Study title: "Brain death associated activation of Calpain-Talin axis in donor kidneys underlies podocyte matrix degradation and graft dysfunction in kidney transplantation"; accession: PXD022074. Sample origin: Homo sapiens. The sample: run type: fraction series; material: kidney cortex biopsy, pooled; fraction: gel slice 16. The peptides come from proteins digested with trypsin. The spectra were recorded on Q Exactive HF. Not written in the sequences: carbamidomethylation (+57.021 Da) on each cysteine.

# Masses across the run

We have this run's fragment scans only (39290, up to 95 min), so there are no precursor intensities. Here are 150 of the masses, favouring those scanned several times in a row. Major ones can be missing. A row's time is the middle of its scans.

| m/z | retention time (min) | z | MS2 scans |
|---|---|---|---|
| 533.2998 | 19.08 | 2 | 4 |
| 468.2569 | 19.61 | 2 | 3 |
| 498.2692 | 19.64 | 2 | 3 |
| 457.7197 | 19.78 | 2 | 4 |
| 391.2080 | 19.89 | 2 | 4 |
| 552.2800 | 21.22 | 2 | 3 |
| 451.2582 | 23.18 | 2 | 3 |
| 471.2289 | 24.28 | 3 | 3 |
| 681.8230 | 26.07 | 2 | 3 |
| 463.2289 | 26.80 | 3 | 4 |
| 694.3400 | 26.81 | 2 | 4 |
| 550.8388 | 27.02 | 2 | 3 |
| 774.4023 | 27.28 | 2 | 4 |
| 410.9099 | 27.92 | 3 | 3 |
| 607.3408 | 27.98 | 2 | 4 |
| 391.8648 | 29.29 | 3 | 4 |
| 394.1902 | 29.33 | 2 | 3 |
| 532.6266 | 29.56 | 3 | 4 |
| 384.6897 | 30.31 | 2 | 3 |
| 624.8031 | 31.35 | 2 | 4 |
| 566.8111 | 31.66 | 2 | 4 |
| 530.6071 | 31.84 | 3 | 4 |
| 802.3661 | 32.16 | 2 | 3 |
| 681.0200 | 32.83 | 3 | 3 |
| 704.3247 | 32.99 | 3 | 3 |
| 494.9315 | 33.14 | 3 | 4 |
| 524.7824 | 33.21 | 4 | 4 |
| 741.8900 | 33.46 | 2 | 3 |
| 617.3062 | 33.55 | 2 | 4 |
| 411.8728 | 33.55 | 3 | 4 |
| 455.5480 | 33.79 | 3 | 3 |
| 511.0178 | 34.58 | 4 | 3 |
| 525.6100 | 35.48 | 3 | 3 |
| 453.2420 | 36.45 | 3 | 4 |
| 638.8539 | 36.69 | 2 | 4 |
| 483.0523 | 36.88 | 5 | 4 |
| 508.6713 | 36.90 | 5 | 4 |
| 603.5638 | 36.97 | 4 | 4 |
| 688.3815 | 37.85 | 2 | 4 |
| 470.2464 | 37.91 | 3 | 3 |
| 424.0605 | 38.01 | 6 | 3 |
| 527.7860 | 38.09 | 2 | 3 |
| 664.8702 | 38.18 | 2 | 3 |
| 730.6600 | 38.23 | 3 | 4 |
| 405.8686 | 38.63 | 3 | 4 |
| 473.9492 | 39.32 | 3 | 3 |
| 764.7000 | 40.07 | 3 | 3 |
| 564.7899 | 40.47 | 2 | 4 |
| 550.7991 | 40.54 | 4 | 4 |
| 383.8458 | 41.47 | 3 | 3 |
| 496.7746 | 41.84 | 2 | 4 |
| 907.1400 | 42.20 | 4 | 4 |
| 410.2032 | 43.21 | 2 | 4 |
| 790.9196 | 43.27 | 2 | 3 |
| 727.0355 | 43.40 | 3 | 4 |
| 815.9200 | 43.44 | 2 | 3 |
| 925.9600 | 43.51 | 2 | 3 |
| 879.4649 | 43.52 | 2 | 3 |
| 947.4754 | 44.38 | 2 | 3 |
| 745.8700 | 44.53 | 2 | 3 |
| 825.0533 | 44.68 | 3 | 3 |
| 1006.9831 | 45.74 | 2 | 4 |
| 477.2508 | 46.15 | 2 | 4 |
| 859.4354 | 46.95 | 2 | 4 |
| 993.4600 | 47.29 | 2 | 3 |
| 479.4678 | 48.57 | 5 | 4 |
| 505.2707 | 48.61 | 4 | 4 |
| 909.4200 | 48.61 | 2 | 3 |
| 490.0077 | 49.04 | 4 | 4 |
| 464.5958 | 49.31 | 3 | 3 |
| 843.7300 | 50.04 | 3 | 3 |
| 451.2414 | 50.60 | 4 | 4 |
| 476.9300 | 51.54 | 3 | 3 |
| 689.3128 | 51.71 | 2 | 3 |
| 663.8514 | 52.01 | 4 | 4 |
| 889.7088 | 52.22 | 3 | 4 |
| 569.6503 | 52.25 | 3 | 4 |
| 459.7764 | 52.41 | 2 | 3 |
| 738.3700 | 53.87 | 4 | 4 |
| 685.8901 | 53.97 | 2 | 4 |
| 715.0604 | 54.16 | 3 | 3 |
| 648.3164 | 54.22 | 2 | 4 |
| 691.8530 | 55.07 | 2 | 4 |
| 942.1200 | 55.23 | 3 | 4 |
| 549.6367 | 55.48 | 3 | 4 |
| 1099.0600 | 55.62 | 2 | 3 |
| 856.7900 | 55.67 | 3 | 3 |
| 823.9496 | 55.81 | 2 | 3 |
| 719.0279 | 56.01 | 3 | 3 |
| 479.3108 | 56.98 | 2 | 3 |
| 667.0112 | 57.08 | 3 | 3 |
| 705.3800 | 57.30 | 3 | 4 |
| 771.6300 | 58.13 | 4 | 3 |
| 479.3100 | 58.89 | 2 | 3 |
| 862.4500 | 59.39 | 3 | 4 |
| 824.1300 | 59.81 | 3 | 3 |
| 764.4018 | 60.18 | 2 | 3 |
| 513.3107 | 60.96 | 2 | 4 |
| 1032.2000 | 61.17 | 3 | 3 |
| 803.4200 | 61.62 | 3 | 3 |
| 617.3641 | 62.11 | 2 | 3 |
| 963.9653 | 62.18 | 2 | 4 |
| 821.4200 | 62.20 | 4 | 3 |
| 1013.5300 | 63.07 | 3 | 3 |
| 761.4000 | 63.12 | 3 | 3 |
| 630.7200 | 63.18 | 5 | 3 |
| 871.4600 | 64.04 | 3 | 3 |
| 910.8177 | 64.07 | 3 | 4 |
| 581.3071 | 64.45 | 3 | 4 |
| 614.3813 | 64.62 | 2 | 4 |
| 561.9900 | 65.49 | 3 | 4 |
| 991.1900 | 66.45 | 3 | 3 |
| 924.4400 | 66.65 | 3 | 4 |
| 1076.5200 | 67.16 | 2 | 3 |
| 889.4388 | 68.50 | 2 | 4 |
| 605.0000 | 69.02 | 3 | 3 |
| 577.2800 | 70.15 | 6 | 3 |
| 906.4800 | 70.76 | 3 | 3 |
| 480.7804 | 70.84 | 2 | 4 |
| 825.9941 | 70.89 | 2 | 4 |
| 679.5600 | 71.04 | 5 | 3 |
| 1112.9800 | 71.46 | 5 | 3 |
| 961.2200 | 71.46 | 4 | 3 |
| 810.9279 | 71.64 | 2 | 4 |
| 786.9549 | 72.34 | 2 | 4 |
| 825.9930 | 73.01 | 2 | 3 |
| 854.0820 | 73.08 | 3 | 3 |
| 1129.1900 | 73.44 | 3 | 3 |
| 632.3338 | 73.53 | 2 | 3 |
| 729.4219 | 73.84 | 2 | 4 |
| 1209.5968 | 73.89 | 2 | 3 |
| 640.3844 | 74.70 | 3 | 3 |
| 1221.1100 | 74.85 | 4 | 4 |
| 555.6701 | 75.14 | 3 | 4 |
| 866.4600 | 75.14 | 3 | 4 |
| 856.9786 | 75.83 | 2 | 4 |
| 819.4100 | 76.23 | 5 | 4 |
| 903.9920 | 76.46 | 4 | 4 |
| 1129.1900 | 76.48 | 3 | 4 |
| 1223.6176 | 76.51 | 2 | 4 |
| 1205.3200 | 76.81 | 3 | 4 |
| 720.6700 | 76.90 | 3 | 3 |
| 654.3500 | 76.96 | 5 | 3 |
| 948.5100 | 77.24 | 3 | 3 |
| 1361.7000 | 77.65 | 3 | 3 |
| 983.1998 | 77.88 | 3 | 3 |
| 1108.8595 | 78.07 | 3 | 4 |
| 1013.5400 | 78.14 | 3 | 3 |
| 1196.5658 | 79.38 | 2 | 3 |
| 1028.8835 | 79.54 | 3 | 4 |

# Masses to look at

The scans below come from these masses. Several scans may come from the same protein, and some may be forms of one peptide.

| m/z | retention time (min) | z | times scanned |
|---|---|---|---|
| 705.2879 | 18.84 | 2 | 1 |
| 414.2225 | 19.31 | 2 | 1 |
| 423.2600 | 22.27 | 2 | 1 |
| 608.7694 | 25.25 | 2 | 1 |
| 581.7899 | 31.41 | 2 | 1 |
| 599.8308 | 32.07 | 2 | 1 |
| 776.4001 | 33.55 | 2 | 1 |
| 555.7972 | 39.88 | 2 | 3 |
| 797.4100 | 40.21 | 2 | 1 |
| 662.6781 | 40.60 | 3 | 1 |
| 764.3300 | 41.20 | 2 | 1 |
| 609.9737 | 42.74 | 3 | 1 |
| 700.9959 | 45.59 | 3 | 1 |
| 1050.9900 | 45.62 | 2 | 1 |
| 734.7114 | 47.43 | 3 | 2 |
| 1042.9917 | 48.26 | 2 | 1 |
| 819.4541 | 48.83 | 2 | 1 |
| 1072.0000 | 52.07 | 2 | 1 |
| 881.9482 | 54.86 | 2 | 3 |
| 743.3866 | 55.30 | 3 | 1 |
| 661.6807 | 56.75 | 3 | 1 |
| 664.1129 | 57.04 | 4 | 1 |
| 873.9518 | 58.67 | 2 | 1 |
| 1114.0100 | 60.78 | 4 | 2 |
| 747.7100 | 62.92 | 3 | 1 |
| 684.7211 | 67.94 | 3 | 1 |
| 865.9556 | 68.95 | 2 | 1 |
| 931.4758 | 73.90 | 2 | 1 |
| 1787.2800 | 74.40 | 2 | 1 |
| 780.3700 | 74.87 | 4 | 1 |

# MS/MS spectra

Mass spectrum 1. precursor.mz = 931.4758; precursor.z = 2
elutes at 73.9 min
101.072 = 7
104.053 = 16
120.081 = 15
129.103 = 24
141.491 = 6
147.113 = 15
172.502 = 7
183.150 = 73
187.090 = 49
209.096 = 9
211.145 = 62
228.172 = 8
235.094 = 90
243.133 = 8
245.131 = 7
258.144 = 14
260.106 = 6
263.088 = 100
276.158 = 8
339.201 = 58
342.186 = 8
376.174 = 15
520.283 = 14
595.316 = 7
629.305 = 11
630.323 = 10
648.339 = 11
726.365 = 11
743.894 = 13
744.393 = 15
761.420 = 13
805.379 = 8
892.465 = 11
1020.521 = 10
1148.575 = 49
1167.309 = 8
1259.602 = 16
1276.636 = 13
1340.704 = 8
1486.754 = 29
Ranking:
- MMLPLQGAQMLQMLEK (confidence 0.99)
Peak annotations: 101.07 = imm Q, 104.05 = imm M, 129.10 = y1-H2O, 147.11 = y1, 183.15 = int LP-CO, 211.15 = int LP, 235.09 = a2, 243.13 = int LE, 245.13 = int ML, 258.14 = y2-H2O, 260.11 = int QM, 263.09 = b2, 276.16 = y2, 339.20 = int PLQ, 342.19 = int MLP, 376.17 = b3, 520.28 = y4, 595.32 = int PLQGAQ, 630.32 = y5-H2O, 648.34 = y5, 743.89 = y13²⁺, 744.39 = y6-NH3, 761.42 = y6, 892.47 = y7, 1020.52 = y8, 1148.58 = y10, 1259.60 = y11-NH3, 1276.64 = y11, 1486.75 = y13

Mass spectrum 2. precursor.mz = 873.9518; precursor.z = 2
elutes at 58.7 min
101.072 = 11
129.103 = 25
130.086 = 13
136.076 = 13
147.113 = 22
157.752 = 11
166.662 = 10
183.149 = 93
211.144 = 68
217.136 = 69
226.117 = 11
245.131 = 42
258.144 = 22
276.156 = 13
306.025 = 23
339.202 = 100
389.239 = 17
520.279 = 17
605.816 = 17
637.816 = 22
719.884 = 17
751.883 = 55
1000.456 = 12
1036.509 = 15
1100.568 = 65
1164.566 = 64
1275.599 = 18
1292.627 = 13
Against scan 1, the neutral mass is about 115.05 Da lighter. The peaks in common include that scan's y1, y2 and y4.
Ranking:
- MLPLQGAQM(ox)LQMLEK (confidence 0.98)
Peak annotations: 101.07 = imm Q, 129.10 = y1-H2O, 130.09 = y1-NH3, 147.11 = y1, 183.15 = int LP-CO, 211.14 = int LP, 217.14 = a2, 245.13 = b2, 258.14 = y2-H2O, 276.16 = y2, 339.20 = int PLQ, 389.24 = y3, 520.28 = y4, 637.82 = y11-H2O²⁺, 719.88 = y13-CH4SO²⁺, 751.88 = y13²⁺, 1036.51 = y8, 1100.57 = y10-CH4SO, 1164.57 = y10, 1275.60 = y11-NH3, 1292.63 = y11

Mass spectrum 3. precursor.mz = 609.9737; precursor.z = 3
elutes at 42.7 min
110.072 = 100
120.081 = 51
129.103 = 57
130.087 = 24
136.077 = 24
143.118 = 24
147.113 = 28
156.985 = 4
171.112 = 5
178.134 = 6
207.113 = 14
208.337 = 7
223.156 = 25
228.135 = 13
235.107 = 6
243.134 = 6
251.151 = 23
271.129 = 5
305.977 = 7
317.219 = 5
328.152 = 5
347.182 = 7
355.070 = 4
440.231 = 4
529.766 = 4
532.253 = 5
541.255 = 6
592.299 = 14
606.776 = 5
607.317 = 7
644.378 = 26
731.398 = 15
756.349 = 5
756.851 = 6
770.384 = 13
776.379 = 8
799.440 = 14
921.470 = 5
Ranking:
- HLNLEYHSSMIADAVK (confidence 0.99)
Peak annotations: 110.07 = imm H, 129.10 = y1-H2O, 130.09 = y1-NH3, 136.08 = imm Y, 143.12 = int AV-CO, 147.11 = y1, 171.11 = int AV, 223.16 = a2, 228.14 = int LN, 243.13 = int LE, 251.15 = b2, 317.22 = y3, 347.18 = b3-H2O, 529.77 = y10²⁺, 532.25 = b9-H2O²⁺, 541.26 = b9²⁺, 606.78 = b10²⁺, 607.32 = b5, 756.35 = b13²⁺, 756.85 = b13²⁺ 13C, 770.38 = b6, 921.47 = y9

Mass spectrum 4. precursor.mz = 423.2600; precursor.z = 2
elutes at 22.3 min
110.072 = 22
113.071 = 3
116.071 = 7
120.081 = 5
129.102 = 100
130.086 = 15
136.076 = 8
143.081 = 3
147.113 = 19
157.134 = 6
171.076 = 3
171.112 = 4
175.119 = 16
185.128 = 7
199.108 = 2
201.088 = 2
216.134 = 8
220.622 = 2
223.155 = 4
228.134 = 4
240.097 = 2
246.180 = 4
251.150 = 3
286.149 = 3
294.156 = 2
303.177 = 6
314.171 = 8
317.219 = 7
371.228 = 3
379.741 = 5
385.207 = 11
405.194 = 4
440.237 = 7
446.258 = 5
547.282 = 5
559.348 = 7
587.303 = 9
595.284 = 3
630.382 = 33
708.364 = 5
Ranking:
- SKALEAVK (confidence 0.99)
Peak annotations: 129.10 = y1-H2O, 130.09 = y1-NH3, 147.11 = y1, 199.11 = b2-NH3, 216.13 = b2, 246.18 = y2, 314.17 = int ALE, 317.22 = y3, 371.23 = y7-NH3²⁺, 379.74 = y7²⁺, 385.21 = int ALEA, 446.26 = y4, 559.35 = y5, 630.38 = y6

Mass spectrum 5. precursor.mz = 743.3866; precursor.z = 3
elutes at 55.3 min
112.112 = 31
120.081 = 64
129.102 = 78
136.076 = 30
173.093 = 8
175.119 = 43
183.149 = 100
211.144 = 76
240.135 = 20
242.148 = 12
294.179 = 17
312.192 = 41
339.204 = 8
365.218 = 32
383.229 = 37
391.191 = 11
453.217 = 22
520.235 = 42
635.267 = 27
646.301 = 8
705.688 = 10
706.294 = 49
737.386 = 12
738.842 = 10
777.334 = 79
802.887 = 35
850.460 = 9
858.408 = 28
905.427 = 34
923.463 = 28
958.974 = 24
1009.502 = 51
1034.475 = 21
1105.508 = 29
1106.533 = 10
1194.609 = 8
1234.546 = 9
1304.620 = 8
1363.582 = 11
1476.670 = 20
Ranking:
- (+26)-LATALQKLEEAEKAADESER (confidence 0.90)
Peak annotations: 112.11 = a1, 173.09 = int AT, 175.12 = y1, 183.15 = a2, 211.14 = b2, 242.15 = int LQ, 294.18 = b3-H2O, 312.19 = b3, 365.22 = b4-H2O, 383.23 = b4, 391.19 = y3, 453.22 = y8²⁺, 520.24 = y4, 635.27 = y5, 706.29 = y6, 737.39 = p-H2O³⁺, 738.84 = y13²⁺, 777.33 = y7, 802.89 = y14²⁺, 858.41 = y15-NH3²⁺, 905.43 = y8, 923.46 = y16²⁺, 958.97 = y17²⁺, 1009.50 = y18²⁺, 1034.48 = y9, 1105.51 = y10, 1234.55 = y11, 1363.58 = y12, 1476.67 = y13

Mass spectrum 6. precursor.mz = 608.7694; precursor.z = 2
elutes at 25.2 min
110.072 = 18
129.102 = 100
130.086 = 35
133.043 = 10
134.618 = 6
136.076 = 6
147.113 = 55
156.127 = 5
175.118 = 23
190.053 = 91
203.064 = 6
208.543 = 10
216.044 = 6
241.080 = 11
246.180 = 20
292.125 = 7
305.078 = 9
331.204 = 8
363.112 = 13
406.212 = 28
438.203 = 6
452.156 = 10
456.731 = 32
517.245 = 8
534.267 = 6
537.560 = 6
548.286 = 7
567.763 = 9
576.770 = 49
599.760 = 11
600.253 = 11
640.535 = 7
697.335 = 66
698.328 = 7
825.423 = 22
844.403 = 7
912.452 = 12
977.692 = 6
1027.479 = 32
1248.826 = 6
Ranking:
- (ac)-M(ox)DSKYQCVK (confidence 0.99)
Peak annotations: 129.10 = y1-H2O, 130.09 = y1-NH3, 133.04 = imm C(cam), 136.08 = imm Y, 147.11 = y1, 190.05 = b1, 203.06 = int DS, 241.08 = b2-CH4SO, 246.18 = y2, 292.13 = int YQ, 305.08 = b2, 406.21 = y3, 452.16 = int YQC, 456.73 = y7²⁺, 517.25 = y4-NH3, 534.27 = y4, 576.77 = p-CH4SO²⁺, 599.76 = p-H2O²⁺, 600.25 = p-NH3²⁺, 697.34 = y5, 825.42 = y6, 912.45 = y7, 1027.48 = y8

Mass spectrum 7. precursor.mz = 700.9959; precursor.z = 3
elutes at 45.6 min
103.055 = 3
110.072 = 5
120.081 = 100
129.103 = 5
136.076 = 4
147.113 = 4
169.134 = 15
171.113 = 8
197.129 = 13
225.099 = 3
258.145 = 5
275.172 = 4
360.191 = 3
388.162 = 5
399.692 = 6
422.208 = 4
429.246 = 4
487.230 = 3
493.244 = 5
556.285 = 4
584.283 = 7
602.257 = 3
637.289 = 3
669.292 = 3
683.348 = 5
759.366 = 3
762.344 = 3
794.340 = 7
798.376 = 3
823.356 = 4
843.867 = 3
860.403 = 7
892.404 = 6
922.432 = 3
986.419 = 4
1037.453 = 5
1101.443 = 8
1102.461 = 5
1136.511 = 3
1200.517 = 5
Ranking:
- LGFPVYSHVDYSNEAM(ox)QK (confidence 0.99)
Peak annotations: 110.07 = imm H, 120.08 = imm F, 129.10 = y1-H2O, 136.08 = imm Y, 147.11 = y1, 169.13 = int PV-CO, 171.11 = b2, 197.13 = int PV, 225.10 = int SH, 258.15 = y2-NH3, 275.17 = y2, 360.19 = int PVY, 388.16 = int YSH, 422.21 = y3, 429.25 = y4-CH4SO, 487.23 = int VYSH, 493.24 = y4, 584.28 = int PVYSH, 637.29 = y11-CH4SO²⁺, 669.29 = y11²⁺, 683.35 = int PVYSHV, 759.37 = y7-CH4SO, 762.34 = y13-CH4SO²⁺, 794.34 = y13²⁺, 823.36 = y7, 843.87 = y14²⁺, 860.40 = y15-CH4SO²⁺, 892.40 = y15²⁺, 922.43 = y8-CH4SO, 986.42 = y8, 1037.45 = y9-CH4SO, 1101.44 = y9, 1200.52 = y10

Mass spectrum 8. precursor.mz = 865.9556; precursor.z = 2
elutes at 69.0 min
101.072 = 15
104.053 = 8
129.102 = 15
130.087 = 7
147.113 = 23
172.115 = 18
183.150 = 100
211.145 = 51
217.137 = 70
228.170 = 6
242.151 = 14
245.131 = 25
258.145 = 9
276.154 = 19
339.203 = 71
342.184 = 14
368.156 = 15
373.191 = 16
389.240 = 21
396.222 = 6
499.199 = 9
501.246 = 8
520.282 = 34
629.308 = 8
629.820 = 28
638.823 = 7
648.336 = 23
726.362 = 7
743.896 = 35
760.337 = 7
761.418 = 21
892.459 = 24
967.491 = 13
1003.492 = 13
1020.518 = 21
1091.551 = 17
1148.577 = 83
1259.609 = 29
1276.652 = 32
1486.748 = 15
Relative to scan 2, this peptide measures about 15.99 Da lighter. Shared peaks include scan 2's b2, y1, y2, y3 and y4. Moved by the same mass, divided by the ion's charge: scan 2's y8 to 1020.52, y10 to 1148.58, y11 to 1276.65, y13²⁺ to 743.90.
Ranking:
- MLPLQGAQMLQMLEK (confidence 0.99)
Peak annotations: 101.07 = imm Q, 104.05 = imm M, 129.10 = y1-H2O, 130.09 = y1-NH3, 147.11 = y1, 183.15 = int LP-CO, 211.15 = int LP, 217.14 = a2, 242.15 = int LQ, 245.13 = b2, 258.15 = y2-H2O, 276.15 = y2, 339.20 = int PLQ, 342.18 = b3, 373.19 = int QML, 389.24 = y3, 396.22 = int PLQG, 501.25 = int QMLQ, 520.28 = y4, 629.82 = y11-H2O²⁺, 638.82 = y11²⁺, 648.34 = y5, 743.90 = y13²⁺, 761.42 = y6, 892.46 = y7, 1003.49 = y8-NH3, 1020.52 = y8, 1091.55 = y9, 1148.58 = y10, 1259.61 = y11-NH3, 1276.65 = y11, 1486.75 = y13

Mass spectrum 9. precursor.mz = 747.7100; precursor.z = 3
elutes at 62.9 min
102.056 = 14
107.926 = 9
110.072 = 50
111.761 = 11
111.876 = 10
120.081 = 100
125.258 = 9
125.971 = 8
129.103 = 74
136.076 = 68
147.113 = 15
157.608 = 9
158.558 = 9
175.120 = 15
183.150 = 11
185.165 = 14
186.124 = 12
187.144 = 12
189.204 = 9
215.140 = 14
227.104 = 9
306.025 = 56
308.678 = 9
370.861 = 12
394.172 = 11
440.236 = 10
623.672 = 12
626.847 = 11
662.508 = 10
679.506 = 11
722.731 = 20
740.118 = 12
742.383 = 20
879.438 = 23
Ranking: not identified

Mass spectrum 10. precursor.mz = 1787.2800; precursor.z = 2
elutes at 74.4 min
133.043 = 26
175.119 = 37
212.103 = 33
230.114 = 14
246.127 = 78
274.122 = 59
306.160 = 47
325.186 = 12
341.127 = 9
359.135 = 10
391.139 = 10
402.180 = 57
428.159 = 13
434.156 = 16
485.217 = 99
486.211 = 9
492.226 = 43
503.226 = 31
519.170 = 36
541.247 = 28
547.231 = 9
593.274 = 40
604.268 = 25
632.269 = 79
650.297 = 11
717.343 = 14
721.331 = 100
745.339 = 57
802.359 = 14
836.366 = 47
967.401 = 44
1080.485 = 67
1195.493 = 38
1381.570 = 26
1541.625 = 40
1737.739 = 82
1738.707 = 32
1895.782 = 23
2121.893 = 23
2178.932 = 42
Ranking:
- CIQTFPTCCLLGPEGTPVCWDLMDQTGEMR via the M+1 peak (confidence 0.99)
Peak annotations: 133.04 = a1, 175.12 = y1, 212.10 = int QT-H2O, 230.11 = int QT, 246.13 = a2, 274.12 = b2, 306.16 = y2, 402.18 = b3, 434.16 = int CCL, 485.22 = b4-H2O, 486.21 = b4-NH3, 492.23 = y4, 503.23 = b4, 519.17 = int PTCC, 593.27 = y5, 650.30 = b5, 721.33 = y6, 745.34 = int PTCCLL, 836.37 = y7, 967.40 = y8, 1080.49 = y9, 1195.49 = y10, 1381.57 = y11, 1541.63 = y12, 1737.74 = y14, 1895.78 = y16, 2121.89 = y18, 2178.93 = y19

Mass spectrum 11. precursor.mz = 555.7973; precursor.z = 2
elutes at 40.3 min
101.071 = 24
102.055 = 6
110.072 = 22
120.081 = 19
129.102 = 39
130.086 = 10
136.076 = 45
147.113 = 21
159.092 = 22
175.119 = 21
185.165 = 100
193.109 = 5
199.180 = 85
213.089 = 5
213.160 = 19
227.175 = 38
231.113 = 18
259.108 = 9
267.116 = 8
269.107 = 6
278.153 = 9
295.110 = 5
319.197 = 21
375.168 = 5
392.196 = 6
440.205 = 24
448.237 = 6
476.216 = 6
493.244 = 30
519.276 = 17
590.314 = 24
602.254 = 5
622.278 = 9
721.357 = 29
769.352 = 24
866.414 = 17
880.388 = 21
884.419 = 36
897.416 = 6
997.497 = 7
Ranking:
- ILYMAAETAK (confidence 0.99)
Peak annotations: 102.06 = imm E, 129.10 = y1-H2O, 130.09 = y1-NH3, 136.08 = imm Y, 147.11 = y1, 199.18 = a2, 227.18 = b2, 267.12 = int YM-CO, 295.11 = int YM, 319.20 = y3, 448.24 = y4, 519.28 = y5, 590.31 = y6, 721.36 = y7, 866.41 = y8-H2O, 884.42 = y8, 997.50 = y9

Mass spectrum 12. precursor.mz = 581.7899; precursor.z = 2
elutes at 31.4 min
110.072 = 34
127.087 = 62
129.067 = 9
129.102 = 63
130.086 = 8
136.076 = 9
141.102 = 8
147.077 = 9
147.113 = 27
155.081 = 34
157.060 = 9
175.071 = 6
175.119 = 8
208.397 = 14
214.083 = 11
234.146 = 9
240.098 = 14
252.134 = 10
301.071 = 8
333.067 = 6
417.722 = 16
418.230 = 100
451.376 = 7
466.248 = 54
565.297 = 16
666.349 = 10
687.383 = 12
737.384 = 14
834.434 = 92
Ranking:
- SSGPPATFPSSK (confidence 0.99)
Peak annotations: 127.09 = int GP-CO, 129.10 = y1-H2O, 130.09 = y1-NH3, 147.08 = a2, 147.11 = y1, 155.08 = int GP, 157.06 = b2-H2O, 175.07 = b2, 214.08 = b3-H2O, 234.15 = y2, 252.13 = int GPP, 417.72 = y8²⁺, 418.23 = y4, 466.25 = y9²⁺, 565.30 = y5, 666.35 = y6, 737.38 = y7, 834.43 = y8

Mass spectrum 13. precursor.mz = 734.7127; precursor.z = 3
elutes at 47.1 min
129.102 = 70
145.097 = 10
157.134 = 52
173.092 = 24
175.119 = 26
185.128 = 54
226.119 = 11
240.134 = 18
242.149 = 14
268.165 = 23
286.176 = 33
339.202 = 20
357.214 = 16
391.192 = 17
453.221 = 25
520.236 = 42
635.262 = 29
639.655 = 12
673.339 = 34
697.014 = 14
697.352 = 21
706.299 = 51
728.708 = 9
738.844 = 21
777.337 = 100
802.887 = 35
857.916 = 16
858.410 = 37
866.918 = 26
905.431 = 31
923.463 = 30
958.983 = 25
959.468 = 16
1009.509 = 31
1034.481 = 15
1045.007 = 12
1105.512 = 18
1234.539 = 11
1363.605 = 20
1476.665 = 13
Relative to scan 5, the neutral mass is about 26.02 Da lighter. Shared peaks include that scan's y11, y12, y13, y13²⁺, y14²⁺, y16²⁺, y17²⁺ and y18²⁺. Shifted by that mass: that scan's b2 to 185.13, b3 to 286.18, b4 to 357.21.
Ranking:
- LATALQKLEEAEKAADESER (confidence 0.99)
Peak annotations: 145.10 = int AT-CO, 157.13 = a2, 173.09 = int AT, 175.12 = y1, 185.13 = b2, 242.15 = int LQ, 268.17 = b3-H2O, 286.18 = b3, 339.20 = b4-H2O, 357.21 = b4, 391.19 = y3, 453.22 = y8²⁺, 520.24 = y4, 635.26 = y5, 639.66 = y17³⁺, 673.34 = y18³⁺, 697.01 = y19³⁺, 697.35 = y19³⁺ 13C, 706.30 = y6, 728.71 = p-H2O³⁺, 738.84 = y13²⁺, 777.34 = y7, 802.89 = y14²⁺, 857.92 = y15-H2O²⁺, 858.41 = y15-NH3²⁺, 866.92 = y15²⁺, 905.43 = y8, 923.46 = y16²⁺, 958.98 = y17²⁺, 1009.51 = y18²⁺, 1034.48 = y9, 1105.51 = y10, 1234.54 = y11, 1363.61 = y12, 1476.67 = y13

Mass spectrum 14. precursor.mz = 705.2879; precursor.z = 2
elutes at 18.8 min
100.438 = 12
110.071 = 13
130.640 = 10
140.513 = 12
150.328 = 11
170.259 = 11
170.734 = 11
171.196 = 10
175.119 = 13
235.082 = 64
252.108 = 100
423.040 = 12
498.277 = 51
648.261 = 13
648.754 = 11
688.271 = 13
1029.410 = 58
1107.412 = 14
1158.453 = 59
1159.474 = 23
Ranking:
- NHEGDEDDSHVR (confidence 0.90)
Peak annotations: 110.07 = imm H, 175.12 = y1, 235.08 = b2-NH3, 252.11 = b2, 498.28 = y4, 648.26 = y11²⁺, 1029.41 = y9, 1158.45 = y10

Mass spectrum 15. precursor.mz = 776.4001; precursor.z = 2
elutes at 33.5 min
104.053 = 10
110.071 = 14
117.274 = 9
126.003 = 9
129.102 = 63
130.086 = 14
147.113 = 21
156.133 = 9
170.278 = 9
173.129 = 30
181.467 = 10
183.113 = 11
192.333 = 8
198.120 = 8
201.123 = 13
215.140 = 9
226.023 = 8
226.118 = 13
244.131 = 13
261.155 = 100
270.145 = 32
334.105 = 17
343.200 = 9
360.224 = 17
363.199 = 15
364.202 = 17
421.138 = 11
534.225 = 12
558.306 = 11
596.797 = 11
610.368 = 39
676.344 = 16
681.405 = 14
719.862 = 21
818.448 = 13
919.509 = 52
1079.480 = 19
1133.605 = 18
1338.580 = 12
Ranking:
- LSSMDVTHAHLVNK (confidence 0.99)
Peak annotations: 104.05 = imm M, 110.07 = imm H, 129.10 = y1-H2O, 130.09 = y1-NH3, 147.11 = y1, 173.13 = a2, 183.11 = b2-H2O, 201.12 = b2, 244.13 = y2-NH3, 261.16 = y2, 270.15 = b3-H2O, 334.11 = int SMD, 343.20 = y3-NH3, 360.22 = y3, 421.14 = int SSMD, 534.23 = b5, 558.31 = y10-H2O²⁺, 596.80 = b11²⁺, 610.37 = y5, 676.34 = y12²⁺, 681.41 = y6, 719.86 = y13²⁺, 919.51 = y8, 1079.48 = b10, 1133.61 = y10

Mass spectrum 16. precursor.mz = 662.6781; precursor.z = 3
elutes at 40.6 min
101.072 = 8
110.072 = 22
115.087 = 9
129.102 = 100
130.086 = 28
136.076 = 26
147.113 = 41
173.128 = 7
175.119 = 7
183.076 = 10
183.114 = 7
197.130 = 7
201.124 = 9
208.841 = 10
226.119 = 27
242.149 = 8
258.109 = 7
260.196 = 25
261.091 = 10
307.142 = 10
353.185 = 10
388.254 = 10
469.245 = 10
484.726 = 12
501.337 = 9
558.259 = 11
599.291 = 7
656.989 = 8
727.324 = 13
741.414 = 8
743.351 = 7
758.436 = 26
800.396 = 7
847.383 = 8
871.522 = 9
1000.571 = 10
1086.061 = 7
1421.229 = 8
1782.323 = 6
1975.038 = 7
Ranking:
- (+26)-AQKDEEKMEIQEIQLK (confidence 0.85)
Peak annotations: 101.07 = imm Q, 129.10 = y1-H2O, 130.09 = y1-NH3, 147.11 = y1, 226.12 = b2, 242.15 = int IQ, 258.11 = int QE, 260.20 = y2, 261.09 = int ME, 388.25 = y3, 469.25 = b4, 484.73 = b8-H2O²⁺, 501.34 = y4, 558.26 = b9²⁺, 727.32 = b6, 741.41 = y6-NH3, 743.35 = b12²⁺, 758.44 = y6, 871.52 = y7, 1000.57 = y8

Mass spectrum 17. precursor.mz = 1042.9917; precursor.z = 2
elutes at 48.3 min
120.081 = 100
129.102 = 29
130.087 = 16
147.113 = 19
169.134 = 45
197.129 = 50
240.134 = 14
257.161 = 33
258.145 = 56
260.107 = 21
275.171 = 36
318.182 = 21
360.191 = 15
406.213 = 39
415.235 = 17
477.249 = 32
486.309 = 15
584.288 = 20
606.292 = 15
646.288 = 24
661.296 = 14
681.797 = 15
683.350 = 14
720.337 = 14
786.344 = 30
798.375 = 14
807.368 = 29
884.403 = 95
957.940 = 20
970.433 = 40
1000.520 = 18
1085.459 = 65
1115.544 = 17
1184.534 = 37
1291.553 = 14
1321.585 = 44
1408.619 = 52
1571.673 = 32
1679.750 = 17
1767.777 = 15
Compared with scan 7, the neutral mass is about 16.00 Da lighter. Shared peaks include scan 7's y1 and y2. Moved by the same mass: that scan's y3 to 406.21, y4 to 477.25, y7 to 807.37, y8 to 970.43, y9 to 1085.46.
Ranking:
- LGFPVYSHVDYSNEAMQK (confidence 0.99)
Peak annotations: 120.08 = imm F, 129.10 = y1-H2O, 130.09 = y1-NH3, 147.11 = y1, 169.13 = int PV-CO, 197.13 = int PV, 257.16 = y2-H2O, 258.15 = y2-NH3, 260.11 = int MQ, 275.17 = y2, 318.18 = b3, 360.19 = int PVY, 406.21 = y3, 415.24 = b4, 477.25 = y4, 606.29 = y5, 661.30 = y11²⁺, 683.35 = int PVYSHV, 720.34 = y6, 786.34 = y13²⁺, 807.37 = y7, 884.40 = y15²⁺, 957.94 = y16²⁺, 970.43 = y8, 1000.52 = b9, 1085.46 = y9, 1115.54 = b10, 1184.53 = y10, 1321.59 = y11, 1408.62 = y12, 1571.67 = y13

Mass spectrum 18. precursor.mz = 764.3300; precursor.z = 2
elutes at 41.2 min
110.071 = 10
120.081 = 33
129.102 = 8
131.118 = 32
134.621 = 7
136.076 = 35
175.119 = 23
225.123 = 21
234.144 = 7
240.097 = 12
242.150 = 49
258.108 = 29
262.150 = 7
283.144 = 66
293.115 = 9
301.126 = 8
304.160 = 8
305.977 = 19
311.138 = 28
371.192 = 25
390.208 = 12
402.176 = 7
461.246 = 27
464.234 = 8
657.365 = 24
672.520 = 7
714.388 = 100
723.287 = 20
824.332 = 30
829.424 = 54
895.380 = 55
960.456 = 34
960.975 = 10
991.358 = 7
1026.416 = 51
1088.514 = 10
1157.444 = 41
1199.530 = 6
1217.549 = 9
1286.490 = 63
Ranking:
- LQEMMATMCQER (confidence 0.90)
Peak annotations: 175.12 = y1, 225.12 = b2-NH3, 242.15 = b2, 304.16 = y2, 371.19 = b3, 723.29 = y5, 824.33 = y6, 895.38 = y7, 1026.42 = y8, 1157.44 = y9, 1286.49 = y10

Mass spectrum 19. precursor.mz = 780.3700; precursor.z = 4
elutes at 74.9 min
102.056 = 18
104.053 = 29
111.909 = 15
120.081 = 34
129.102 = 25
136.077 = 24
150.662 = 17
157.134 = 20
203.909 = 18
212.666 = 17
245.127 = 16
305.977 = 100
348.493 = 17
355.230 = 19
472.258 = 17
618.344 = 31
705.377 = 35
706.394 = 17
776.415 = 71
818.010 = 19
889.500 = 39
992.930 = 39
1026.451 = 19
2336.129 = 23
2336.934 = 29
Ranking:
- SGEGISEMWDKMKDFQDLMLASGELTAK via the M+1 peak (confidence 0.60)
Peak annotations: 102.06 = imm E, 104.05 = imm M, 120.08 = imm F, 129.10 = y1-H2O, 618.34 = y6, 705.38 = y7, 776.42 = y8, 889.50 = y9, 992.93 = b17²⁺

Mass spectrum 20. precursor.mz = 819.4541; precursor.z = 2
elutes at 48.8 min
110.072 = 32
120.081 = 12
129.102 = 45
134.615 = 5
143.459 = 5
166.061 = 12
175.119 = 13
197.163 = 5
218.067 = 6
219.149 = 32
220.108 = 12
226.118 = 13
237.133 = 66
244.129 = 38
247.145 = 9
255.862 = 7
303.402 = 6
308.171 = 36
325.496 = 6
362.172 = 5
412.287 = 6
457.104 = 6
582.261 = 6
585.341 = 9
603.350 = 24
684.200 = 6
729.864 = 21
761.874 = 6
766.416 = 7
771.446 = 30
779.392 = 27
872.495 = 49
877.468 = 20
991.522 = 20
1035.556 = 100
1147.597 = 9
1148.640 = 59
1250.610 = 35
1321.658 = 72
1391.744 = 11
Ranking:
- FVDKLYTGLIQGQR (confidence 0.99)
Peak annotations: 120.08 = imm F, 175.12 = y1, 219.15 = a2, 244.13 = int DK, 247.15 = b2, 362.17 = b3, 585.34 = b5-H2O, 603.35 = b5, 766.42 = b6, 771.45 = y7, 872.50 = y8, 1035.56 = y9, 1148.64 = y10

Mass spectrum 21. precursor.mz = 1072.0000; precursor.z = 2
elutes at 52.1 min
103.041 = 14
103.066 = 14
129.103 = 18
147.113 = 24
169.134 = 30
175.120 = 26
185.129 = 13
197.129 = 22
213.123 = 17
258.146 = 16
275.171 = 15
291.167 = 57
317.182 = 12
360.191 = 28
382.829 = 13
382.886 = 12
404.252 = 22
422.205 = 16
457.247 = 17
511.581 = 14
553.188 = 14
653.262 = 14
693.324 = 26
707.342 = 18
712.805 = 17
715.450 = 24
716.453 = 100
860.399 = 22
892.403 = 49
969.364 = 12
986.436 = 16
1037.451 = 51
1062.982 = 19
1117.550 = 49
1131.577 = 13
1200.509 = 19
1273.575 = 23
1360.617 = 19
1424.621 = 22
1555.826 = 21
Compared with scan 7, the neutral mass is about 42.02 Da heavier. The peaks in common include scan 7's y1, y2, y3, y8, y10 and y15²⁺.
Ranking:
- (ac)-LGFPVYSHVDYSNEAM(ox)QK (confidence 0.85)
Peak annotations: 129.10 = y1-H2O, 147.11 = y1, 185.13 = a2, 213.12 = b2, 258.15 = y2-NH3, 275.17 = y2, 360.19 = b3, 422.21 = y3, 457.25 = b4, 712.81 = y12²⁺, 860.40 = y15-CH4SO²⁺, 892.40 = y15²⁺, 986.44 = y8, 1037.45 = y9-CH4SO, 1062.98 = p-H2O²⁺, 1200.51 = y10, 1273.58 = y11-CH4SO, 1360.62 = y12-CH4SO, 1424.62 = y12

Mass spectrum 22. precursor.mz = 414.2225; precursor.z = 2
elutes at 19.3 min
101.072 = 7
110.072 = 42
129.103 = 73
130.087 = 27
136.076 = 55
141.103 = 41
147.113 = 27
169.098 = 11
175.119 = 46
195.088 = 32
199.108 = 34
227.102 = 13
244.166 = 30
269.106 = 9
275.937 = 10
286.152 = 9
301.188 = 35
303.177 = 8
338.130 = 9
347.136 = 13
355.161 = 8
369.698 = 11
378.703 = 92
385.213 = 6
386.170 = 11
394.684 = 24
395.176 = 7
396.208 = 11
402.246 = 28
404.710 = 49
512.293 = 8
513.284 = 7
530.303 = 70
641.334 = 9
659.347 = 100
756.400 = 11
Ranking:
- APEQVQR (confidence 0.99)
Peak annotations: 101.07 = imm Q, 141.10 = a2, 169.10 = b2, 175.12 = y1, 199.11 = int PE-CO, 227.10 = int PE, 286.15 = y2-NH3, 303.18 = y2, 355.16 = int PEQ, 369.70 = y6-H2O²⁺, 378.70 = y6²⁺, 402.25 = y3, 512.29 = y4-H2O, 530.30 = y4, 641.33 = y5-H2O, 659.35 = y5, 756.40 = y6

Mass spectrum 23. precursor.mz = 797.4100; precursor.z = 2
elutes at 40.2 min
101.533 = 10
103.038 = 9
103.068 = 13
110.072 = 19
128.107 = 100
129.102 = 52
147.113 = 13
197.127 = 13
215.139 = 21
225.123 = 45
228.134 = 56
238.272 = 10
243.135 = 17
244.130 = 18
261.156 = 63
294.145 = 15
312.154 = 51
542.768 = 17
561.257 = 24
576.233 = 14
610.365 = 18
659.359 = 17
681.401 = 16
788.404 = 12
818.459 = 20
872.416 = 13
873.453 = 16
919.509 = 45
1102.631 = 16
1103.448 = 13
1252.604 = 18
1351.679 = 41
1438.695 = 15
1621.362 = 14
Compared with scan 15, the neutral mass is about 42.02 Da heavier. Shared peaks include scan 15's y1, y2, y5, y6 and y8. Moved by the same mass: scan 15's b2 to 243.14, b5 to 576.23.
Ranking:
- (ac)-LSSMDVTHAHLVNK (confidence 0.90)
Peak annotations: 110.07 = imm H, 128.11 = a1, 129.10 = y1-H2O, 147.11 = y1, 215.14 = a2, 225.12 = b2-H2O, 243.14 = b2, 244.13 = y2-NH3, 261.16 = y2, 312.15 = b3-H2O, 561.26 = b10²⁺, 576.23 = b5, 610.37 = y5, 681.40 = y6, 788.40 = p-H2O²⁺, 818.46 = y7, 919.51 = y8, 1351.68 = y12, 1438.70 = y13

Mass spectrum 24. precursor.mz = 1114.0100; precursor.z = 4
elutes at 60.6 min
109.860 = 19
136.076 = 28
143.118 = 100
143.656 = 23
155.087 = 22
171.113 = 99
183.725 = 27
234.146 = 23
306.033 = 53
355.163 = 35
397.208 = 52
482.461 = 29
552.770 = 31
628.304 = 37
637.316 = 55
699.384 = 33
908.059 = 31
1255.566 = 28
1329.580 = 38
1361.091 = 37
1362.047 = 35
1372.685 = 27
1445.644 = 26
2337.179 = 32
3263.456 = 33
Ranking:
- AVVDKWPDFNTVVVCPQEQDM(ox)TDDLDHYTNTYQIYSK via the M+2 peak (confidence 0.55)
Peak annotations: 136.08 = imm Y, 143.12 = a2, 171.11 = b2, 234.15 = y2, 355.16 = int PQE, 397.21 = y3, 628.30 = b11-H2O²⁺, 637.32 = b11²⁺, 699.38 = b6, 1361.09 = y22²⁺, 1372.69 = b12

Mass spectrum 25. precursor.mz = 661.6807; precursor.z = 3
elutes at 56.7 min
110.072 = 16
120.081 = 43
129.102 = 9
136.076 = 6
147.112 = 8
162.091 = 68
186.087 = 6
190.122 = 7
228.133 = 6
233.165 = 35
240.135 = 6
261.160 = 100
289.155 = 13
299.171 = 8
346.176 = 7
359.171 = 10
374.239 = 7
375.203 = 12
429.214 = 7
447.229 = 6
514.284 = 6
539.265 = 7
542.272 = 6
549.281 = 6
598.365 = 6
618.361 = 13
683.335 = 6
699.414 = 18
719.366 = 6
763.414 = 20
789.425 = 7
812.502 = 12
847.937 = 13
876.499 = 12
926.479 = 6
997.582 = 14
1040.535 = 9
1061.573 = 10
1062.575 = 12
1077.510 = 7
Ranking:
- (+26)-VYGTVFHINHGNPFNLK (confidence 0.80)
Peak annotations: 110.07 = imm H, 120.08 = imm F, 129.10 = y1-H2O, 136.08 = imm Y, 147.11 = y1, 228.13 = int IN, 261.16 = y4²⁺, 289.16 = b2, 346.18 = b3, 359.17 = int NPF, 374.24 = y3, 375.20 = int FNL, 429.21 = b4-H2O, 447.23 = b4, 618.36 = y5, 683.34 = b12²⁺, 719.37 = y12²⁺, 789.43 = y7, 847.94 = y15²⁺, 926.48 = y8, 1040.54 = y9

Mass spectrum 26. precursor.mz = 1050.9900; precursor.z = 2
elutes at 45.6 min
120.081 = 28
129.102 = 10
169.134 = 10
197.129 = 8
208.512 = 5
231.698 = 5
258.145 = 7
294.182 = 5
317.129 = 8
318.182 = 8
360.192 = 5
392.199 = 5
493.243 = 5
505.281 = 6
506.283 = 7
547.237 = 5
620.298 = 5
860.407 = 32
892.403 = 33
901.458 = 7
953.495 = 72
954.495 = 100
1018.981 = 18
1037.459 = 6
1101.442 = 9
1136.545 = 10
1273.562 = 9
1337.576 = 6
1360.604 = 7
Same neutral mass as scan 7, at another charge and at about the same time. Shared peaks include that scan's y4, y9 and y15²⁺.
Ranking:
- LGFPVYSHVDYSNEAM(ox)QK (confidence 0.90)
Peak annotations: 120.08 = imm F, 129.10 = y1-H2O, 258.15 = y2-NH3, 318.18 = b3, 360.19 = int PVY, 493.24 = y4, 860.41 = y15-CH4SO²⁺, 892.40 = y15²⁺, 901.46 = b8, 1037.46 = y9-CH4SO, 1101.44 = y9, 1337.58 = y11, 1360.60 = y12-CH4SO

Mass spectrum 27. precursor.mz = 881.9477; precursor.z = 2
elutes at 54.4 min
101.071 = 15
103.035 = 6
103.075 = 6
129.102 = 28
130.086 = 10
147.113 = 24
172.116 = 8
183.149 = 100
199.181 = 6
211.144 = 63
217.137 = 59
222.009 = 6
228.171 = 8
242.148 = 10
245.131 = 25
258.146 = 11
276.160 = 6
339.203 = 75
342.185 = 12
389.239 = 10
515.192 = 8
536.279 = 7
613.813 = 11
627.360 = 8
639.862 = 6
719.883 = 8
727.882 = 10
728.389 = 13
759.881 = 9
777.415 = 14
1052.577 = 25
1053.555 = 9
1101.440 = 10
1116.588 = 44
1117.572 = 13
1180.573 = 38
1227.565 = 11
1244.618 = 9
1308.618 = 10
Compared with scan 2, the neutral mass is about 15.99 Da heavier. Recurring here: scan 2's b2, y1, y2 and y3. Shifted by that mass, divided by the ion's charge: scan 2's y4 to 536.28, y10 to 1180.57, y11 to 1308.62, y13²⁺ to 759.88.
Ranking:
- MLPLQGAQM(ox)LQM(ox)LEK (confidence 0.99)
Peak annotations: 101.07 = imm Q, 129.10 = y1-H2O, 130.09 = y1-NH3, 147.11 = y1, 217.14 = a2, 245.13 = b2, 258.15 = y2-H2O, 276.16 = y2, 339.20 = int PLQ, 342.19 = b3, 389.24 = y3, 536.28 = y4, 759.88 = y13²⁺, 777.42 = y6, 1180.57 = y10, 1308.62 = y11

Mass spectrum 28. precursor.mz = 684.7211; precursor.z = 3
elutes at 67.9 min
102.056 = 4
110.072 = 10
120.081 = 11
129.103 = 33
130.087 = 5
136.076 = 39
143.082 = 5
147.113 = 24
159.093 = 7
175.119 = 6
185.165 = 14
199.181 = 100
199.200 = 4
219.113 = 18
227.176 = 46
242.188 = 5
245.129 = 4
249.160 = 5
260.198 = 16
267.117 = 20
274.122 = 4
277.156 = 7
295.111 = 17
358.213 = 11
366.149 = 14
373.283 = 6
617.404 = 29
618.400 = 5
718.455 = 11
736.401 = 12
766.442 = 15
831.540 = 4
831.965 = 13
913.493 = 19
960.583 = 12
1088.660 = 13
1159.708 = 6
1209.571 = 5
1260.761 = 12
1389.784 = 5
Relative to scan 11, the neutral mass is about 941.56 Da heavier. Shared peaks include scan 11's b2 and y1. Shifted by that mass: scan 11's y3 to 1260.76 (y11 here), y4 to 1389.78 (y12 here).
Ranking:
- ILYMAAETAKELTPFLLK (confidence 0.99)
Peak annotations: 102.06 = imm E, 120.08 = imm F, 129.10 = y1-H2O, 130.09 = y1-NH3, 136.08 = imm Y, 143.08 = int AA, 147.11 = y1, 199.18 = a2, 227.18 = b2, 242.19 = y2-H2O, 245.13 = int PF, 249.16 = int LY-CO, 260.20 = y2, 267.12 = int YM-CO, 274.12 = int MAA, 277.16 = int LY, 295.11 = int YM, 358.21 = int PFL, 366.15 = int YMA, 373.28 = y3, 617.40 = y5, 718.46 = y6, 766.44 = y14²⁺, 831.54 = y7, 831.97 = y15²⁺, 913.49 = y16²⁺, 960.58 = y8, 1088.66 = y9, 1159.71 = y10, 1260.76 = y11, 1389.78 = y12

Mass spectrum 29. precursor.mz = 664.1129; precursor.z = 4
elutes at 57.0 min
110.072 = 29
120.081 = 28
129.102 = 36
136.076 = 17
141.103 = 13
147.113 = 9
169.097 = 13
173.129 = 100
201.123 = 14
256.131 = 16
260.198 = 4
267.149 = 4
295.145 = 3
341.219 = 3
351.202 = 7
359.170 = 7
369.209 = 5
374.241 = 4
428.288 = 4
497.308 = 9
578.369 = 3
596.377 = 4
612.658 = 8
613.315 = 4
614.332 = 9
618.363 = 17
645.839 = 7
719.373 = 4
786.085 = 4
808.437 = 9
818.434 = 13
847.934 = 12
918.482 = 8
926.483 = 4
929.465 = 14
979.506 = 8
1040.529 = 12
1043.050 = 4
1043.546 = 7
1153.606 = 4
Ranking:
- SLPASLKVYGTVFHINHGNPFNLK (confidence 0.99)
Peak annotations: 110.07 = imm H, 120.08 = imm F, 129.10 = y1-H2O, 136.08 = imm Y, 141.10 = int PA-CO, 147.11 = y1, 169.10 = int PA, 173.13 = a2, 201.12 = b2, 256.13 = int PAS, 260.20 = y2, 341.22 = a4, 351.20 = b4-H2O, 359.17 = int NPF, 369.21 = b4, 374.24 = y3, 428.29 = int SLKV, 497.31 = int PASLK, 596.38 = int PASLKV, 618.36 = y5, 645.84 = y11²⁺, 719.37 = y12²⁺, 786.09 = y21³⁺, 818.43 = y22³⁺, 847.93 = y15²⁺, 926.48 = y8, 929.47 = y16²⁺, 1040.53 = y9, 1043.05 = y18²⁺, 1043.55 = y18²⁺ 13C, 1153.61 = y10

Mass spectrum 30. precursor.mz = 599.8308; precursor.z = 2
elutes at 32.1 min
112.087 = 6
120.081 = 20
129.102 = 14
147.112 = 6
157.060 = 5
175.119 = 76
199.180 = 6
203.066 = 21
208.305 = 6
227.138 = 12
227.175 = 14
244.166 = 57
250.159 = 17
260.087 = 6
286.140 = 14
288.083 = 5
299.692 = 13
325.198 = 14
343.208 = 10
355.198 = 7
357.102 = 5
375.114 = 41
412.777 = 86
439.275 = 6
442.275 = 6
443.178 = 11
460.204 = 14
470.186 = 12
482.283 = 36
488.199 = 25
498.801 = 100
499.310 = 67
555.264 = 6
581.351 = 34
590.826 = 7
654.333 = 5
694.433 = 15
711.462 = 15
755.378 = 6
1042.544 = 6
Ranking:
- SDGDLIVPARR (confidence 0.99)
Peak annotations: 112.09 = imm R-NH3, 175.12 = y1, 199.18 = int LI-CO, 203.07 = b2, 227.18 = int LI, 260.09 = b3, 286.14 = int GDL, 288.08 = int DGD, 299.69 = y5²⁺, 325.20 = int PAR, 357.10 = b4-H2O, 375.11 = b4, 412.78 = y7²⁺, 460.20 = a5, 470.19 = b5-H2O, 482.28 = y4-NH3, 488.20 = b5, 498.80 = y9²⁺, 499.31 = y4, 581.35 = y5-NH3, 590.83 = p-H2O²⁺, 694.43 = y6-NH3, 711.46 = y6

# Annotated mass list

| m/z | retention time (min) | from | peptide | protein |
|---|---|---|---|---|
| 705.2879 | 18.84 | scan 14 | NHEGDEDDSHVR | STUB1 |
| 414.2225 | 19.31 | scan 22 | APEQVQR | OGDHL |
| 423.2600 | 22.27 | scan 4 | SKALEAVK | AKR1C2 |
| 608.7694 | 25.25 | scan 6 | (ac)-M(ox)DSKYQCVK | AKR1C1 (or a close relative) |
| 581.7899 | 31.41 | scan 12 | SSGPPATFPSSK | OGDHL |
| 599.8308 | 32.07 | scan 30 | SDGDLIVPARR | MMAA |
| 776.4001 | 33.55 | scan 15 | LSSMDVTHAHLVNK | GLYAT |
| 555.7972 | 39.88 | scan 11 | ILYMAAETAK | GLYAT |
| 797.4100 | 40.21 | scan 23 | (ac)-LSSMDVTHAHLVNK | GLYAT |
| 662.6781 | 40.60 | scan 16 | (+26)-AQKDEEKMEIQEIQLK | TPM1 |
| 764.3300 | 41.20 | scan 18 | LQEMMATMCQER | OSGEP |
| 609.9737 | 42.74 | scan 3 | HLNLEYHSSMIADAVK | IDH3B |
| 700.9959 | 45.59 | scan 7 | LGFPVYSHVDYSNEAM(ox)QK | GLYAT |
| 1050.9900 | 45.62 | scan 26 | LGFPVYSHVDYSNEAM(ox)QK | GLYAT |
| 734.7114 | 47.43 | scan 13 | LATALQKLEEAEKAADESER | TPM1 (or a close relative) |
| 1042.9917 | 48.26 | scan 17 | LGFPVYSHVDYSNEAMQK | GLYAT |
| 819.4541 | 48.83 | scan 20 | FVDKLYTGLIQGQR | MMAA |
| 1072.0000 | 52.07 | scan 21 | (ac)-LGFPVYSHVDYSNEAM(ox)QK | GLYAT |
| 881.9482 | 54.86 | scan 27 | MLPLQGAQM(ox)LQM(ox)LEK | GLYAT |
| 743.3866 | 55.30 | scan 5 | (+26)-LATALQKLEEAEKAADESER | TPM1 (or a close relative) |
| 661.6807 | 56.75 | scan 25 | (+26)-VYGTVFHINHGNPFNLK (uncertain) | GLYAT, if the peptide is right |
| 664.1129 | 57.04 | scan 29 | SLPASLKVYGTVFHINHGNPFNLK | GLYAT |
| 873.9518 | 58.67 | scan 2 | MLPLQGAQM(ox)LQMLEK | GLYAT |
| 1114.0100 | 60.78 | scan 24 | AVVDKWPDFNTVVVCPQEQDM(ox)TDDLDHYTNTYQIYSK via the M+2 peak (uncertain) | GLYAT, if the peptide is right |
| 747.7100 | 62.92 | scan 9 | unknown | - |
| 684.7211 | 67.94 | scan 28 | ILYMAAETAKELTPFLLK | GLYAT |
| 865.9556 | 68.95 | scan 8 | MLPLQGAQMLQMLEK | GLYAT |
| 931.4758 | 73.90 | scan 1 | MMLPLQGAQMLQMLEK | GLYAT |
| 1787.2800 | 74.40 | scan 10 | CIQTFPTCCLLGPEGTPVCWDLMDQTGEMR via the M+1 peak | GLYAT |
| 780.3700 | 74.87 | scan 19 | SGEGISEMWDKMKDFQDLMLASGELTAK via the M+1 peak (uncertain) | MMAA, if the peptide is right |

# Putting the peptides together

- Scans 1, 2, 7, 8, 10, 11, 15, 17, 21, 23, 26, 27, 28 and 29: 8 peptides of Glycine N-acyltransferase (GLYAT, Q6IB77). These scans cover residues 1-16, 21-44, 132-149, 170-183, 200-229 and 257-274 of its 296 residues. Scans 24 and 25 may belong here too.
- Scans 5, 13 and 16: 2 peptides of Tropomyosin alpha-1 chain (TPM1, P09493). These scans cover residues 106-125 and 134-149 of its 284 residues. 1 of the peptides could also come from a close relative.
- Scans 12 and 22: 2 peptides of 2-oxoglutarate dehydrogenase-like, mitochondrial (OGDHL, Q9ULD0). These scans cover residues 33-44 and 880-886 of its 1010 residues.
- Scans 20 and 30: 2 peptides of Methylmalonic aciduria type A protein, mitochondrial (MMAA, Q8IVH4). These scans cover residues 85-98 and 291-301 of its 418 residues. Scan 19 may belong here too.